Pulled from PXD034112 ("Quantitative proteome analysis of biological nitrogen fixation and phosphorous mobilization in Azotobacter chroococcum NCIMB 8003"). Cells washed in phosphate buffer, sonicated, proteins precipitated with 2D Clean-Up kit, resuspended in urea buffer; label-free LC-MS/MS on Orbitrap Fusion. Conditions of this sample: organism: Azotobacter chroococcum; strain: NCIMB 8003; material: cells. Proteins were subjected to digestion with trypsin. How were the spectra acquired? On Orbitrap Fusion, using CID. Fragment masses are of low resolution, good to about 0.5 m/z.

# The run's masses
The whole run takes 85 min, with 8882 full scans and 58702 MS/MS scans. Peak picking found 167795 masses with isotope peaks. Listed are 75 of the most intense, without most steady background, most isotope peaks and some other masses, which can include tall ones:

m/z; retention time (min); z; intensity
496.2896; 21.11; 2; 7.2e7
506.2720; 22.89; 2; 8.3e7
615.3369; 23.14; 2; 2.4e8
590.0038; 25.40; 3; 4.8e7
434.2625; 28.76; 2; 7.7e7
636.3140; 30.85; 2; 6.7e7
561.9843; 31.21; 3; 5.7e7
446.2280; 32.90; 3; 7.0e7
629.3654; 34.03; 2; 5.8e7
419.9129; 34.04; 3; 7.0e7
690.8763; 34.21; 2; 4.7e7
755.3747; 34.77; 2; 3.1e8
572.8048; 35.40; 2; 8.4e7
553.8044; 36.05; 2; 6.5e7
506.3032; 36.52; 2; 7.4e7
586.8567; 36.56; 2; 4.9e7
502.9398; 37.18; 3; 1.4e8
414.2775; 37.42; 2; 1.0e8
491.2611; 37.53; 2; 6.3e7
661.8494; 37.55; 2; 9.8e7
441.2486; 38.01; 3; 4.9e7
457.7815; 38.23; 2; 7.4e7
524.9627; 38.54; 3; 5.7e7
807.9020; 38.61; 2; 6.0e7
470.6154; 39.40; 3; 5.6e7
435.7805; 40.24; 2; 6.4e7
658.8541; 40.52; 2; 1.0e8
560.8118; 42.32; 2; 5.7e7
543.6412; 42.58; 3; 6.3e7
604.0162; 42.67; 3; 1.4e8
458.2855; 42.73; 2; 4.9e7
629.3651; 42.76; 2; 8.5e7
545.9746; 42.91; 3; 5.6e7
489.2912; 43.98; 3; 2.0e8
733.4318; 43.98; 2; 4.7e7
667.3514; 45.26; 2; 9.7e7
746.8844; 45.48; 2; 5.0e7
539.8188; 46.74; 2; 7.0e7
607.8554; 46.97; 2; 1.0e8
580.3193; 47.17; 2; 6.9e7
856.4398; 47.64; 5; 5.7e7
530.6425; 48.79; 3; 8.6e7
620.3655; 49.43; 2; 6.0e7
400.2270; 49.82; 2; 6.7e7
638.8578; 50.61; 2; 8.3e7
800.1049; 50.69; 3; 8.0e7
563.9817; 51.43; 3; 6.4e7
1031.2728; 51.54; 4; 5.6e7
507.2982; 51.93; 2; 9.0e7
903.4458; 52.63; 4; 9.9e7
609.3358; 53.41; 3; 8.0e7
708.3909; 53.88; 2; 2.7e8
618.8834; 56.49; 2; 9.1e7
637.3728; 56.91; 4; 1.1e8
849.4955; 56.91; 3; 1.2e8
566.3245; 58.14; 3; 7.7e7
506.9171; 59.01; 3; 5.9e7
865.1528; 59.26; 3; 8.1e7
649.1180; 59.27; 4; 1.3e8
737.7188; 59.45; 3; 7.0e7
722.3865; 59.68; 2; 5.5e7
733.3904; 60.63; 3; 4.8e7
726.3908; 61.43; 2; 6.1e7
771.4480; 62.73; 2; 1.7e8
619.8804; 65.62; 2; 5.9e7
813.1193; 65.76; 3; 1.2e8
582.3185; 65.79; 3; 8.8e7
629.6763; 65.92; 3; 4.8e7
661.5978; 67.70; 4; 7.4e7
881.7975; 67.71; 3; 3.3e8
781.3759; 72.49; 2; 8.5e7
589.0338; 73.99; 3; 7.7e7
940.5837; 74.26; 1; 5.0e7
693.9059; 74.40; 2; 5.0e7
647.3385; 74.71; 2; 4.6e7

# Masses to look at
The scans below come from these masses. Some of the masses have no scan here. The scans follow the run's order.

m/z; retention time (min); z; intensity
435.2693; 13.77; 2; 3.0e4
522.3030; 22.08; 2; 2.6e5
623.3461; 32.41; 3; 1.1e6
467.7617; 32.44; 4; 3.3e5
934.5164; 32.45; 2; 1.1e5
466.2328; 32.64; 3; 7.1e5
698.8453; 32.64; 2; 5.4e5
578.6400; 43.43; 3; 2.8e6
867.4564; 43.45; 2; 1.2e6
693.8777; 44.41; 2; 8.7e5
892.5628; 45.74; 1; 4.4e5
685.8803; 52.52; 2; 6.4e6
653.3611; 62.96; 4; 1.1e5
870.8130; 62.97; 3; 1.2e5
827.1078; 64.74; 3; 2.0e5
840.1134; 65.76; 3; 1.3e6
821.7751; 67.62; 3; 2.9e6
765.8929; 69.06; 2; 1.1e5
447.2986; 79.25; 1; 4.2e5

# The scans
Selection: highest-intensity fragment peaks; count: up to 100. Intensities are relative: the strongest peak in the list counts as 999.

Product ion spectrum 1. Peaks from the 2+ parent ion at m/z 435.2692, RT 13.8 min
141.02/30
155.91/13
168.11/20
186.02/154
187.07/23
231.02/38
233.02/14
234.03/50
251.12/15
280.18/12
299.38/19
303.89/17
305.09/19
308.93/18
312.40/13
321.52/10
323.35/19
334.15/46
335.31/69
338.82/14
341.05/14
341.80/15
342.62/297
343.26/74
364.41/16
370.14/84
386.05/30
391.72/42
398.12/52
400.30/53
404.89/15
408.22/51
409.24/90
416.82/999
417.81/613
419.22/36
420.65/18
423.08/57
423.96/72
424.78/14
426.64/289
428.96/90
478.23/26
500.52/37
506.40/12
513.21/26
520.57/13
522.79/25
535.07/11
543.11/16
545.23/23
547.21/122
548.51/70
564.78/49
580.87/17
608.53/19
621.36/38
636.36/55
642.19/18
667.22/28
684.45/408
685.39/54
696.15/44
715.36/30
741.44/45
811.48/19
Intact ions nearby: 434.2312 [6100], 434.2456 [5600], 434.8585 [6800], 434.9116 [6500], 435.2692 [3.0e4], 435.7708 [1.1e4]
Assigned peaks: no assignments
Proposed sequence: no reliable match

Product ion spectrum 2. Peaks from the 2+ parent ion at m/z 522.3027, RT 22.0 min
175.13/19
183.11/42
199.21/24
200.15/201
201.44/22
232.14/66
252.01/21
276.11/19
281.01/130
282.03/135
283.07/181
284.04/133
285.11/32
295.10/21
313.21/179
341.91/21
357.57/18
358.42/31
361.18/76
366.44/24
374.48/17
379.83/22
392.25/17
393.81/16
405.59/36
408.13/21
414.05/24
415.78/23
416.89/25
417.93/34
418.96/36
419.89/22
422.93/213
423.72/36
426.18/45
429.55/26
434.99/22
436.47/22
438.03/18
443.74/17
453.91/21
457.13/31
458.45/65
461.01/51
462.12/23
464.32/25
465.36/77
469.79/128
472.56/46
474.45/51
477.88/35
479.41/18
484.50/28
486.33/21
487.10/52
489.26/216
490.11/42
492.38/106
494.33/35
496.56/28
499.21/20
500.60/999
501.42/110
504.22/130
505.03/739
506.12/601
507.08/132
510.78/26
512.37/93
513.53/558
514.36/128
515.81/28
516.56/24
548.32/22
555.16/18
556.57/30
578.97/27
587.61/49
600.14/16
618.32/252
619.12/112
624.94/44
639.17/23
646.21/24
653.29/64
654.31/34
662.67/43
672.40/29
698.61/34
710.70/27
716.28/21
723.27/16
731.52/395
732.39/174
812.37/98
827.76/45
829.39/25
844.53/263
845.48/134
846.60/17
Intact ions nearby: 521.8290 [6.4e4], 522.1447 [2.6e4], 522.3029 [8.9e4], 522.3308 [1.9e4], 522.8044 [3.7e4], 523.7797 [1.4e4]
Assigned peaks: [(175.13, "y1"), (232.14, "y2"), (361.18, "y3"), (489.26, "y4"), (618.32, "y5"), (731.52, "y6"), (844.53, "y7"), (422.93, "y7++"), (200.15, "b2"), (313.21, "b3"), (812.37, "b7"), (183.11, "b2-NH3"), (295.10, "b3-H2O"), (513.53, "parent-H2O++"), (490.11, "y4 M+1"), (619.12, "y5 M+1"), (732.39, "y6 M+1"), (845.48, "y7 M+1")]
Proposed sequence: AQILEKEGR
P(correct): 99%

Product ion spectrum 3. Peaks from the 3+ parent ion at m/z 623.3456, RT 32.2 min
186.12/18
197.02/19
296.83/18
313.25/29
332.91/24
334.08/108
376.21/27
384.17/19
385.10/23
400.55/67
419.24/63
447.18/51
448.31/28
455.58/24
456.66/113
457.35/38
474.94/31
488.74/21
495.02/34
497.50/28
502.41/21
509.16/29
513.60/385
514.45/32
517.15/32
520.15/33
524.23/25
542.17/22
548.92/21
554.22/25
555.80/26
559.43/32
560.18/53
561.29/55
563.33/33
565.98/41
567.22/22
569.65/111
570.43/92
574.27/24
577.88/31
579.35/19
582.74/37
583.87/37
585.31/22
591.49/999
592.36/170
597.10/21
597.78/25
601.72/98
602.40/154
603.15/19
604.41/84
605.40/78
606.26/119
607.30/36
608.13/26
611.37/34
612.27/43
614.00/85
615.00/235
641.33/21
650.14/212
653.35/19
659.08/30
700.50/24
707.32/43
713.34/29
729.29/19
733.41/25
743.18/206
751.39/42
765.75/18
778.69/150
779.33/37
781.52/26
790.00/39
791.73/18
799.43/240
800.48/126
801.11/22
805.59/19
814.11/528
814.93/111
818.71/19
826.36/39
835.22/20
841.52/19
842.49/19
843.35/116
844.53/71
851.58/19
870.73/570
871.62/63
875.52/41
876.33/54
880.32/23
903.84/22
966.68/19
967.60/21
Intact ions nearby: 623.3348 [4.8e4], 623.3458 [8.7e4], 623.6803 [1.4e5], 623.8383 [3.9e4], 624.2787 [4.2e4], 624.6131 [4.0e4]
Assigned peaks: [(513.60, "y8++"), (606.26, "y10++"), (650.14, "y11++"), (743.18, "y13++"), (778.69, "y14++"), (814.11, "y15++"), (870.73, "y16++"), (313.25, "b3"), (843.35, "b9"), (604.41, "b12-H2O++"), (844.53, "b9 M+1")]
Proposed sequence: KLAAADSGEPRENQLLR
P(correct): 99%

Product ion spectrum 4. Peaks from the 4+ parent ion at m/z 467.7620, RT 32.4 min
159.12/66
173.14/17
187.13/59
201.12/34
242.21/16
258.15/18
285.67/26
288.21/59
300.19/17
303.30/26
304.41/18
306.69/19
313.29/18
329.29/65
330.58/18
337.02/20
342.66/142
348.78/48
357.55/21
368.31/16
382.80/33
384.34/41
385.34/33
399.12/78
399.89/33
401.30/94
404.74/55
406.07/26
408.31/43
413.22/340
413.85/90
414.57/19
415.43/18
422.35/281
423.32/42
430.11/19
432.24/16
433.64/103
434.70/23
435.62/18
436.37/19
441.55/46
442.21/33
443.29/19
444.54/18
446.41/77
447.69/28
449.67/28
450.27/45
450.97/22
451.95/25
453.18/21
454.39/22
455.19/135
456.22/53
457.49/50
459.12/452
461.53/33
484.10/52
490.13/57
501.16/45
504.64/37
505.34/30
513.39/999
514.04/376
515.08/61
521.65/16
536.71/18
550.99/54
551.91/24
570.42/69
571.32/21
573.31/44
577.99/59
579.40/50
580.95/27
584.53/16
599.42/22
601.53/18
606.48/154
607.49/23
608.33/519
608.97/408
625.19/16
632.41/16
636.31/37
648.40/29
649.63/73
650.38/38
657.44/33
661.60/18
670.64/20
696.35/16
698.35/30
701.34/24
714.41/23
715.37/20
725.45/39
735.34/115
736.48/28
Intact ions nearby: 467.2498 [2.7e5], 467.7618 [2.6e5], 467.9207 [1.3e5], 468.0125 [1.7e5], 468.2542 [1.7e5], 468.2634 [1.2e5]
Assigned peaks: [(288.21, "y2"), (401.30, "y3"), (513.39, "y8++"), (342.66, "y8+++"), (606.48, "y10++"), (433.64, "y11+++"), (455.19, "b5"), (570.42, "b6"), (657.44, "b7"), (714.41, "b8"), (422.35, "b9++"), (413.22, "b9-H2O++"), (456.22, "b5 M+1"), (571.32, "b6 M+1")]
Proposed sequence: KLAAADSGEPRENQLLR
P(correct): 99%

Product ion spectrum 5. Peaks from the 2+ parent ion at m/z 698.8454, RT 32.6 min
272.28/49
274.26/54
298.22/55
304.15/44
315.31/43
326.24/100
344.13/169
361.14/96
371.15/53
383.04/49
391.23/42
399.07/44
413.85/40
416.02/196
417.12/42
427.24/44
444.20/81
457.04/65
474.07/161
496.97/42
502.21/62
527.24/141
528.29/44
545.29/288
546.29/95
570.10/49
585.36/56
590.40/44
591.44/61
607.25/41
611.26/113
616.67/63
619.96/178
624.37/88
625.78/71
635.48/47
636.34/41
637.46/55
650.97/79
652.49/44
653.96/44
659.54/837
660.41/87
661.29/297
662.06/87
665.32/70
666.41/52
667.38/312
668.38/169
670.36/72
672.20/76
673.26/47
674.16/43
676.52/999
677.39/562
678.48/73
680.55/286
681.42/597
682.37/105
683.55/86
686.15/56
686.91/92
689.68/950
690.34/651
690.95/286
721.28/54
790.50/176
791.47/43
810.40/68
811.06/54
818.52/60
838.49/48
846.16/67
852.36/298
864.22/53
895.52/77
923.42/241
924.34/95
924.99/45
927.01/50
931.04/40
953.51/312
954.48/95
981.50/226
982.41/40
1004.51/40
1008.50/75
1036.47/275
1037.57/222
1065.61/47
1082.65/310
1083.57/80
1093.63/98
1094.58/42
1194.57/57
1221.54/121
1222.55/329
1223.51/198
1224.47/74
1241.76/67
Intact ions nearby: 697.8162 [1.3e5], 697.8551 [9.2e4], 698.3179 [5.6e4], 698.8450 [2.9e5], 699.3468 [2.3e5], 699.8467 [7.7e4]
Assigned peaks: [(304.15, "y2"), (361.14, "y3"), (545.29, "y5"), (676.52, "y6"), (790.50, "y7"), (953.51, "y8"), (1082.65, "y9"), (619.96, "y10++"), (670.36, "y11++"), (315.31, "b3"), (444.20, "b4"), (607.25, "b5"), (721.28, "b6"), (852.36, "b7"), (923.42, "b8"), (1036.47, "b9"), (1093.63, "b10"), (1222.55, "b11"), (344.13, "y3-NH3"), (527.24, "y5-H2O"), (1221.54, "y10-NH3"), (298.22, "b3-NH3"), (427.24, "b4-NH3"), (590.40, "b5-NH3"), (1008.50, "a9"), (1194.57, "a11"), (689.68, "parent-H2O++"), (546.29, "y5 M+1"), (677.39, "y6 M+1"), (791.47, "y7 M+1"), (924.34, "b8 M+1"), (954.48, "y8 M+1"), (1037.57, "b9 M+1"), (1083.57, "y9 M+1"), (1094.58, "b10 M+1"), (1223.51, "b11 M+1")]
Proposed sequence: GTREYNMALGER
P(correct): 99%

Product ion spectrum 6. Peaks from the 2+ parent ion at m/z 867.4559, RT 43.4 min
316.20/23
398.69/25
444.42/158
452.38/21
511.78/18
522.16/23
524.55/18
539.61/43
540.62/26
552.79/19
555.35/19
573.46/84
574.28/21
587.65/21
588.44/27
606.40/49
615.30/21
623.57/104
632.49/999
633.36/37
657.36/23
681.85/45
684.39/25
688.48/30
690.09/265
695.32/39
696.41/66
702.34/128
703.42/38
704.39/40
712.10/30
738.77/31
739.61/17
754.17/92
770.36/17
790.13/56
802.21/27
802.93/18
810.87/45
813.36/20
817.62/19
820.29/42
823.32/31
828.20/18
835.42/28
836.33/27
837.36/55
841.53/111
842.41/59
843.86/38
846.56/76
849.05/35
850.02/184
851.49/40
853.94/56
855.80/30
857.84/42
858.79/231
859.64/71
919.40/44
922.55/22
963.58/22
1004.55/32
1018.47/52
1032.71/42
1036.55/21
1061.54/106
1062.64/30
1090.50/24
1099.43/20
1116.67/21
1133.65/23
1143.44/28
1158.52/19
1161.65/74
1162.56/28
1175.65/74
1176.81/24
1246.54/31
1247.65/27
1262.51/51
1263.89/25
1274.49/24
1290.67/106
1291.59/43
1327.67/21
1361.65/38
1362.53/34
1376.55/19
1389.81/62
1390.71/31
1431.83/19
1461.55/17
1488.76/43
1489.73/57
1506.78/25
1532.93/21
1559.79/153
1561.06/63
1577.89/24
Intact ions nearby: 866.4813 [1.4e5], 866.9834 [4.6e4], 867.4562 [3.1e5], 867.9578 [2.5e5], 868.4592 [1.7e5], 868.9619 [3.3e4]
Assigned peaks: [(444.42, "y4"), (573.46, "y5"), (702.34, "y6"), (632.49, "y11++"), (690.09, "y12++"), (1032.71, "b9"), (1161.65, "b10"), (1290.67, "b11"), (1389.81, "b12"), (1488.76, "b13"), (1559.79, "b14"), (841.53, "y7-NH3"), (1061.54, "y9-NH3"), (1175.65, "y10-NH3"), (623.57, "y11-H2O++"), (1489.73, "y13-H2O"), (696.41, "b7-NH3"), (1133.65, "a10"), (858.79, "parent-H2O++"), (574.28, "y5 M+1"), (703.42, "y6 M+1"), (842.41, "y7-NH3 M+1"), (1062.64, "y9-NH3 M+1"), (1162.56, "b10 M+1"), (1176.81, "y10-NH3 M+1"), (1291.59, "b11 M+1"), (1390.71, "b12 M+1")]
Proposed sequence: ILEDANGYREEVVAR
P(correct): 99%

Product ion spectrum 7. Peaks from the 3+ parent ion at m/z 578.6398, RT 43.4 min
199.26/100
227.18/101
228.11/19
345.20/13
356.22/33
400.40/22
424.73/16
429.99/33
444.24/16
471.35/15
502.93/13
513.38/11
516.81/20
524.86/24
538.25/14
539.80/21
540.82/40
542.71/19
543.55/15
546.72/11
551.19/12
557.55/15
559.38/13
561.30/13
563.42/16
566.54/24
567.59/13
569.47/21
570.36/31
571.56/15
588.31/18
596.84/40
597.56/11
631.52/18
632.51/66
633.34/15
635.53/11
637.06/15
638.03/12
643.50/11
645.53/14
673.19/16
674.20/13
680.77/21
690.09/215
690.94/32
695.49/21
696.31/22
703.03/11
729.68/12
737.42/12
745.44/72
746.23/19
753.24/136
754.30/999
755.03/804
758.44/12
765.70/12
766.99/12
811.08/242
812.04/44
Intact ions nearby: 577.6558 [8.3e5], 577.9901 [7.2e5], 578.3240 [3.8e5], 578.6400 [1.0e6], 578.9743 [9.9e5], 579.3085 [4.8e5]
Assigned peaks: [(539.80, "y9++"), (596.84, "y10++"), (632.51, "y11++"), (690.09, "y12++"), (754.30, "y13++"), (811.08, "y14++"), (227.18, "b2"), (356.22, "b3"), (516.81, "b9++"), (696.31, "b7-NH3"), (199.26, "a2")]
Proposed sequence: ILEDANGYREEVVAR
P(correct): 99%

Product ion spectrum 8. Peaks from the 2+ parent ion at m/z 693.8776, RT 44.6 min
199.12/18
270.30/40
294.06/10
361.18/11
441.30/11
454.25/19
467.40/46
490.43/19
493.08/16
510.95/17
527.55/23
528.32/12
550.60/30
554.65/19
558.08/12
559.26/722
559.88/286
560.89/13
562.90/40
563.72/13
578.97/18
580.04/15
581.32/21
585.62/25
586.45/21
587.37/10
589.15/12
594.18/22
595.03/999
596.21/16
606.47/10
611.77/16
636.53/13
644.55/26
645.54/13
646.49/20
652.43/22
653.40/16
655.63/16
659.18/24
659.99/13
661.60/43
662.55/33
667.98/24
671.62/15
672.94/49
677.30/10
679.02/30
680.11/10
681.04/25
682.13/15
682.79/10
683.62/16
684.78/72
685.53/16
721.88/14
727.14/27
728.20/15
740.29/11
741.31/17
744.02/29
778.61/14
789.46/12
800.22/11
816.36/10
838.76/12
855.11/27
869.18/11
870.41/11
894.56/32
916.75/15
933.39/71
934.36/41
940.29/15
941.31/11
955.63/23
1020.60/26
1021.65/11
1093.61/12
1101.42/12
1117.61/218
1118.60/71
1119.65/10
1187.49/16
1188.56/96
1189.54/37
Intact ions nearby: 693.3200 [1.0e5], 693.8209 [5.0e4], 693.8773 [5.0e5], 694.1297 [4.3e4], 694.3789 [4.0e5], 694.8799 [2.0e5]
Assigned peaks: [(933.39, "y8"), (467.40, "y8++"), (1020.60, "y9"), (1117.61, "y10"), (559.26, "y10++"), (1188.56, "y11"), (595.03, "y11++"), (644.55, "y12++"), (270.30, "b3"), (652.43, "b7"), (894.56, "b9"), (934.36, "y8 M+1"), (1021.65, "y9 M+1"), (1118.60, "y10 M+1"), (1189.54, "y11 M+1")]
Proposed sequence: VVAPSPTELAQM[Oxidation]K
P(correct): 99%

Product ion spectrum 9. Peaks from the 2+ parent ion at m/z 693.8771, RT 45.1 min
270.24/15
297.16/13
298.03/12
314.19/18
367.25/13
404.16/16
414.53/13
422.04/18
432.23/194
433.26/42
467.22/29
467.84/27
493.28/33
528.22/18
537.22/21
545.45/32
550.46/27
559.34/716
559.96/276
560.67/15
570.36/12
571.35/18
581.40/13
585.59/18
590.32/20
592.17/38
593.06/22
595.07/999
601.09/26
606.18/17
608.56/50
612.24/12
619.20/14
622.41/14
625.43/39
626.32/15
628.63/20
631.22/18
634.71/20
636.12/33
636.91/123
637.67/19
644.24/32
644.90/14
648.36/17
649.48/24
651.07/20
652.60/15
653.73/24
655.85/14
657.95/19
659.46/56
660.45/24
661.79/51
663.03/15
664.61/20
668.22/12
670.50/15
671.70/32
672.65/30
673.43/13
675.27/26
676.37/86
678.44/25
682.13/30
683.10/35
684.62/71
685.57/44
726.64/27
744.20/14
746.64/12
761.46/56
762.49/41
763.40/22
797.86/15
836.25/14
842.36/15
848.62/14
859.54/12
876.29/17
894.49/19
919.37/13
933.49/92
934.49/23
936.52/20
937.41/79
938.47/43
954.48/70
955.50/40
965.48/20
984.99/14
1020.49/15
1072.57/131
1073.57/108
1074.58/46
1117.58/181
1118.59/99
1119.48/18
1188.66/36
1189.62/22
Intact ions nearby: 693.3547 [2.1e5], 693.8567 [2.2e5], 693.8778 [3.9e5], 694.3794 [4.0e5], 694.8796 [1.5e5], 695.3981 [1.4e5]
The same precursor as scan 8. Shared peaks include scan 8's y8, y10, y10++, y11 and y11++.
Assigned peaks: [(493.28, "y4"), (933.49, "y8"), (1117.58, "y10"), (559.34, "y10++"), (1188.66, "y11"), (595.07, "y11++"), (965.48, "b10"), (934.49, "y8 M+1"), (1118.59, "y10 M+1"), (1189.62, "y11 M+1")]
Proposed sequence: VVAPSPTELAQM[Oxidation]K
P(correct): 99%

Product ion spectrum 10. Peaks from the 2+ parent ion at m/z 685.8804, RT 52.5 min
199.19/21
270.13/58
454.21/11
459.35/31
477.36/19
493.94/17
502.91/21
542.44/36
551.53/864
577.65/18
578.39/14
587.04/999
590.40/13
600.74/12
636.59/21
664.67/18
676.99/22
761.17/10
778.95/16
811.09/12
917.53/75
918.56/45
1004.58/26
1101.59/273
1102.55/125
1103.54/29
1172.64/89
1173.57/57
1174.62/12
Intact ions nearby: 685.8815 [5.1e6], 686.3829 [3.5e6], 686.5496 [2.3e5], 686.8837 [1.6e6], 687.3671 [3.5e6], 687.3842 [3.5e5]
Against scan 9, this peptide measures about 15.99 Da lighter. Shifted by that mass, divided by the ion's charge: scan 9's y4 to 477.36, y8 to 917.53, y10 to 1101.59, y10++ to 551.53, y11 to 1172.64.
Assigned peaks: [(477.36, "y4"), (590.40, "y5"), (917.53, "y8"), (1004.58, "y9"), (502.91, "y9++"), (1101.59, "y10"), (551.53, "y10++"), (1172.64, "y11"), (587.04, "y11++"), (636.59, "y12++"), (199.19, "b2"), (270.13, "b3"), (542.44, "y10-H2O++"), (676.99, "parent-H2O++"), (918.56, "y8 M+1"), (1102.55, "y10 M+1"), (1173.57, "y11 M+1")]
Proposed sequence: VVAPSPTELAQMK
P(correct): 99%

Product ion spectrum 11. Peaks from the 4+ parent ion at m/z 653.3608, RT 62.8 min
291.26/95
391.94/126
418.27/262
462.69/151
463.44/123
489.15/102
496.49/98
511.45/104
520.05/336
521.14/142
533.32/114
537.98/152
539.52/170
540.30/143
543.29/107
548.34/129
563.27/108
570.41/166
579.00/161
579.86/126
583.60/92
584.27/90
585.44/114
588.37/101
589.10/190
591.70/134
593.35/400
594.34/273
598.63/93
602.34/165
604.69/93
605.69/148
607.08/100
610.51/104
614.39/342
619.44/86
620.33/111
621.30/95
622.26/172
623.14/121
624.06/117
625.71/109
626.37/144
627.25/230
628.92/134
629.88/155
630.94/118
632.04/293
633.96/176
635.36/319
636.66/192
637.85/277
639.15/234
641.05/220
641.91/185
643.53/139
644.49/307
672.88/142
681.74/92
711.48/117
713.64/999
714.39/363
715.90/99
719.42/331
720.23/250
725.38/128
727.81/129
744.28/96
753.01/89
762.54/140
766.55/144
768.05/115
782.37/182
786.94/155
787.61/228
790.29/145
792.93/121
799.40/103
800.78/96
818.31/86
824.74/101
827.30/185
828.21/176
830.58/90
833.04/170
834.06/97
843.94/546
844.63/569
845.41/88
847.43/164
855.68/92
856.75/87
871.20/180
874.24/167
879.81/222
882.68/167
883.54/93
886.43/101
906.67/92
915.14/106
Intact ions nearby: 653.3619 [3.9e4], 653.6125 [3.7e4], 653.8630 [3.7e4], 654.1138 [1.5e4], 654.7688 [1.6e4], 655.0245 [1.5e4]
Assigned peaks: [(291.26, "y3"), (533.32, "y5"), (719.42, "y7"), (847.43, "y8"), (713.64, "y13++"), (786.94, "y14++"), (843.94, "y15++"), (915.14, "y17++"), (543.29, "b5"), (711.48, "b7"), (782.37, "b8"), (520.05, "b11++"), (593.35, "b12++"), (833.04, "b16++"), (882.68, "b17++")]
Proposed sequence: SKPETPAAAANFLRPIVQADLESGK
P(correct): 99%

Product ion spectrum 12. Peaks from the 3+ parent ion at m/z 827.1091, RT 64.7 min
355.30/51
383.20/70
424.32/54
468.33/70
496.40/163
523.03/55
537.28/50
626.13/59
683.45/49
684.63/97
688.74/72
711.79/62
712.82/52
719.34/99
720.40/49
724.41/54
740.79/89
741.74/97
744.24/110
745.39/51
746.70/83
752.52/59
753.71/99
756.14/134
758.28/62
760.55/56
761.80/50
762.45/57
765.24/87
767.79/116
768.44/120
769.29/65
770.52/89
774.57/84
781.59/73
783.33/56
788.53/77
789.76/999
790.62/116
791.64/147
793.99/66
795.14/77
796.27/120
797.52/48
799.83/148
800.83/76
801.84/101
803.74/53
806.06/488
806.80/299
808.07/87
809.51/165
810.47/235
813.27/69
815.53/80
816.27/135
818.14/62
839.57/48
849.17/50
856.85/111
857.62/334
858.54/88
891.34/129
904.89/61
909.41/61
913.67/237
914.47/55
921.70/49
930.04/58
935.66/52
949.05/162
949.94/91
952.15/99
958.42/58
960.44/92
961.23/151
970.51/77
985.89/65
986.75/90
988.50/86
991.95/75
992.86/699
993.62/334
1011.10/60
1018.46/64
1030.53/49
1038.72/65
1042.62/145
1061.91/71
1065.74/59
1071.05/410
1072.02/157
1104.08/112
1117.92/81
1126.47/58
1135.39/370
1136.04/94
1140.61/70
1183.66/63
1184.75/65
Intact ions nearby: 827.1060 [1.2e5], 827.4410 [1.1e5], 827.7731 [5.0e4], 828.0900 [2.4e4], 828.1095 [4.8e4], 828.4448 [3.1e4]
Assigned peaks: [(752.52, "y6"), (1140.61, "y9"), (756.14, "y12++"), (913.67, "y15++"), (949.05, "y16++"), (992.86, "y17++"), (1071.05, "y19++"), (1135.39, "y20++"), (1183.66, "y21++"), (789.76, "y21+++"), (496.40, "b5"), (744.24, "b14++"), (808.07, "b15++"), (1117.92, "b20++")]
Proposed sequence: LPEGVSALSDEQLM[Oxidation]QLKNTYVK
P(correct): 99%

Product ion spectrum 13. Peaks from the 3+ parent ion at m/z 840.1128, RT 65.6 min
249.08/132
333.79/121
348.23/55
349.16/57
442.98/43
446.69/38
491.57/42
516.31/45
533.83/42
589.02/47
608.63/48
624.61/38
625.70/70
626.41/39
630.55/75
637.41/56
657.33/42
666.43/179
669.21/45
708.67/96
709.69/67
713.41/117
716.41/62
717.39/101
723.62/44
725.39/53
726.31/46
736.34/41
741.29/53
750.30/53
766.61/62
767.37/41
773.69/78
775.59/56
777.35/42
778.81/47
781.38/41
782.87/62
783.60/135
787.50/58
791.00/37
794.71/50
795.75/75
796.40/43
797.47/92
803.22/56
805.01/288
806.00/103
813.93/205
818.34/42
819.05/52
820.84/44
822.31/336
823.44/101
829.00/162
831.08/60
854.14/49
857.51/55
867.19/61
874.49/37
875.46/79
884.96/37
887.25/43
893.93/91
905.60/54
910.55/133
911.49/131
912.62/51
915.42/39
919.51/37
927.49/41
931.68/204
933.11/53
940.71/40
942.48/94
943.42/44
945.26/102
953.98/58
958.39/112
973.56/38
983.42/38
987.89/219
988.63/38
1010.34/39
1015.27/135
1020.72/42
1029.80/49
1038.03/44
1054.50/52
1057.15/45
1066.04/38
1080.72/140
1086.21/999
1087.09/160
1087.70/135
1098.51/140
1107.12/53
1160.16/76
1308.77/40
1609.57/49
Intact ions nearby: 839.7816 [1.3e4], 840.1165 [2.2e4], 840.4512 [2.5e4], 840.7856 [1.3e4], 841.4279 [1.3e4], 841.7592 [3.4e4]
Assigned peaks: no assignments
Proposed sequence: no reliable match

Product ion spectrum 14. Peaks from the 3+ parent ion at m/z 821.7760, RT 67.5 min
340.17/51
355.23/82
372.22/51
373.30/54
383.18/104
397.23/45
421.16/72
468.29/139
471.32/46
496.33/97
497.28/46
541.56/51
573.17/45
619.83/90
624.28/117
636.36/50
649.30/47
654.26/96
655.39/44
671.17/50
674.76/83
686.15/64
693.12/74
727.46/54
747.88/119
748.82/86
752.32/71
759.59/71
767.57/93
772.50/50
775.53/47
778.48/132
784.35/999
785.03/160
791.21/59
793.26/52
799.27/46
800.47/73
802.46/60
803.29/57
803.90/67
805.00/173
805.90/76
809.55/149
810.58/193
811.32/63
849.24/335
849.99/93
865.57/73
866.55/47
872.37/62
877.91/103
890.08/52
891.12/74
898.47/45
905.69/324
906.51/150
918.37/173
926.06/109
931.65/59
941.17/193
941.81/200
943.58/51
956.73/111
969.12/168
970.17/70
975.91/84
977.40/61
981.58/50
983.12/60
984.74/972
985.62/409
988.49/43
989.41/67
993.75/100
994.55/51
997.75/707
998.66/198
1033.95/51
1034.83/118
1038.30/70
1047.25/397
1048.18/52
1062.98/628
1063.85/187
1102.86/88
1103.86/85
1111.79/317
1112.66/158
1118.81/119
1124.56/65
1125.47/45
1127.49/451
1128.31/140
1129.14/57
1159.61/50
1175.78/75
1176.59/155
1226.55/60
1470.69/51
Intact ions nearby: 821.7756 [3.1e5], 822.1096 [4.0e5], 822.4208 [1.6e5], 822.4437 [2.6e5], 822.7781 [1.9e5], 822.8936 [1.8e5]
Against scan 12, this peptide measures about 16.00 Da lighter. Shared peaks include that scan's b5 and y6. Moved by the same mass, divided by the ion's charge: scan 12's y9 to 1124.56, y12++ to 747.88, y15++ to 905.69, y16++ to 941.17, y17++ to 984.74.
Assigned peaks: [(624.28, "y5"), (752.32, "y6"), (865.57, "y7"), (993.75, "y8"), (1124.56, "y9"), (747.88, "y12++"), (849.24, "y14++"), (905.69, "y15++"), (941.17, "y16++"), (984.74, "y17++"), (1033.95, "y18++"), (1062.98, "y19++"), (1127.49, "y20++"), (1175.78, "y21++"), (784.35, "y21+++"), (340.17, "b3"), (397.23, "b4"), (496.33, "b5"), (654.26, "b7"), (767.57, "b8"), (1226.55, "b12"), (1470.69, "b14"), (636.36, "b7-H2O"), (468.29, "a5"), (655.39, "b7 M+1"), (866.55, "y7 M+1"), (1125.47, "y9 M+1")]
Proposed sequence: LPEGVSALSDEQLMQLKNTYVK
P(correct): 99%

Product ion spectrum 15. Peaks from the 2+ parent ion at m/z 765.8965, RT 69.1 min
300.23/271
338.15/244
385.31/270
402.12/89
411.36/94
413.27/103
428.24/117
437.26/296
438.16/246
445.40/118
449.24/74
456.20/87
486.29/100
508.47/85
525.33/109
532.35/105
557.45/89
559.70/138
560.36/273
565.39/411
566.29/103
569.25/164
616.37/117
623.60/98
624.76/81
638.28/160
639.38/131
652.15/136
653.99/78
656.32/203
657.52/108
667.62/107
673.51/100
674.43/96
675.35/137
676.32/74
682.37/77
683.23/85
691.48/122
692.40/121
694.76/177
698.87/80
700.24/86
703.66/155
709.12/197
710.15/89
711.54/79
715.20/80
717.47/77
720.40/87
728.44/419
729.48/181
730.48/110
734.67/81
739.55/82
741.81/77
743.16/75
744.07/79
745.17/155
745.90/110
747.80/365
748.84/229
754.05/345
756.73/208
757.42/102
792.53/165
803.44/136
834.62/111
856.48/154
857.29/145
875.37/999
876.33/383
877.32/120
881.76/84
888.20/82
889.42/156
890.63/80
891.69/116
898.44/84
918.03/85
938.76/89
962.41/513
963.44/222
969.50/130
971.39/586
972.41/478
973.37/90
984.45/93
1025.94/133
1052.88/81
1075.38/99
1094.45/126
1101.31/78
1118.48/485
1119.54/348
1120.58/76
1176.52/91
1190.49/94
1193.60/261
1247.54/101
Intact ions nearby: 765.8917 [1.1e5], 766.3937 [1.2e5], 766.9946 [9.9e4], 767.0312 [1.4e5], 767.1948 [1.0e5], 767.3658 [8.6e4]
Assigned peaks: [(338.15, "y2"), (437.26, "y3"), (565.39, "y4"), (728.44, "y5"), (856.48, "y6"), (971.39, "y7"), (1118.48, "y8"), (300.23, "b3"), (413.27, "b4"), (560.36, "b5"), (675.35, "b6"), (803.44, "b7"), (1094.45, "b9"), (1193.60, "b10"), (711.54, "y5-NH3"), (1101.31, "y8-NH3"), (1176.52, "b10-NH3"), (385.31, "a4"), (532.35, "a5"), (566.29, "y4 M+1"), (676.32, "b6 M+1"), (729.48, "y5 M+1"), (1119.54, "y8 M+1")]
Proposed sequence: LADLFDQYQVYR
P(correct): 99%

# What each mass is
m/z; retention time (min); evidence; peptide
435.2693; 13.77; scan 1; unknown
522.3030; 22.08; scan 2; AQILEKEGR
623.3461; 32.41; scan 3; KLAAADSGEPRENQLLR
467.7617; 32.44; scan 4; KLAAADSGEPRENQLLR
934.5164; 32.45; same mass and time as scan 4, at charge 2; KLAAADSGEPRENQLLR
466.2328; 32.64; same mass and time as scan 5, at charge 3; GTREYNMALGER
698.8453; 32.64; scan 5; GTREYNMALGER
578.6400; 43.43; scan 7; ILEDANGYREEVVAR
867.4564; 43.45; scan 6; ILEDANGYREEVVAR
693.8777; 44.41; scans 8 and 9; VVAPSPTELAQM[Oxidation]K
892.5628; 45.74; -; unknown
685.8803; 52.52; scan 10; VVAPSPTELAQMK
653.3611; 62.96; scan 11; SKPETPAAAANFLRPIVQADLESGK
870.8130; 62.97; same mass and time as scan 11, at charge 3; SKPETPAAAANFLRPIVQADLESGK
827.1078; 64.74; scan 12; LPEGVSALSDEQLM[Oxidation]QLKNTYVK
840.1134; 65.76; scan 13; unknown
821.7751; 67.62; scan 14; LPEGVSALSDEQLMQLKNTYVK
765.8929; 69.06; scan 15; LADLFDQYQVYR
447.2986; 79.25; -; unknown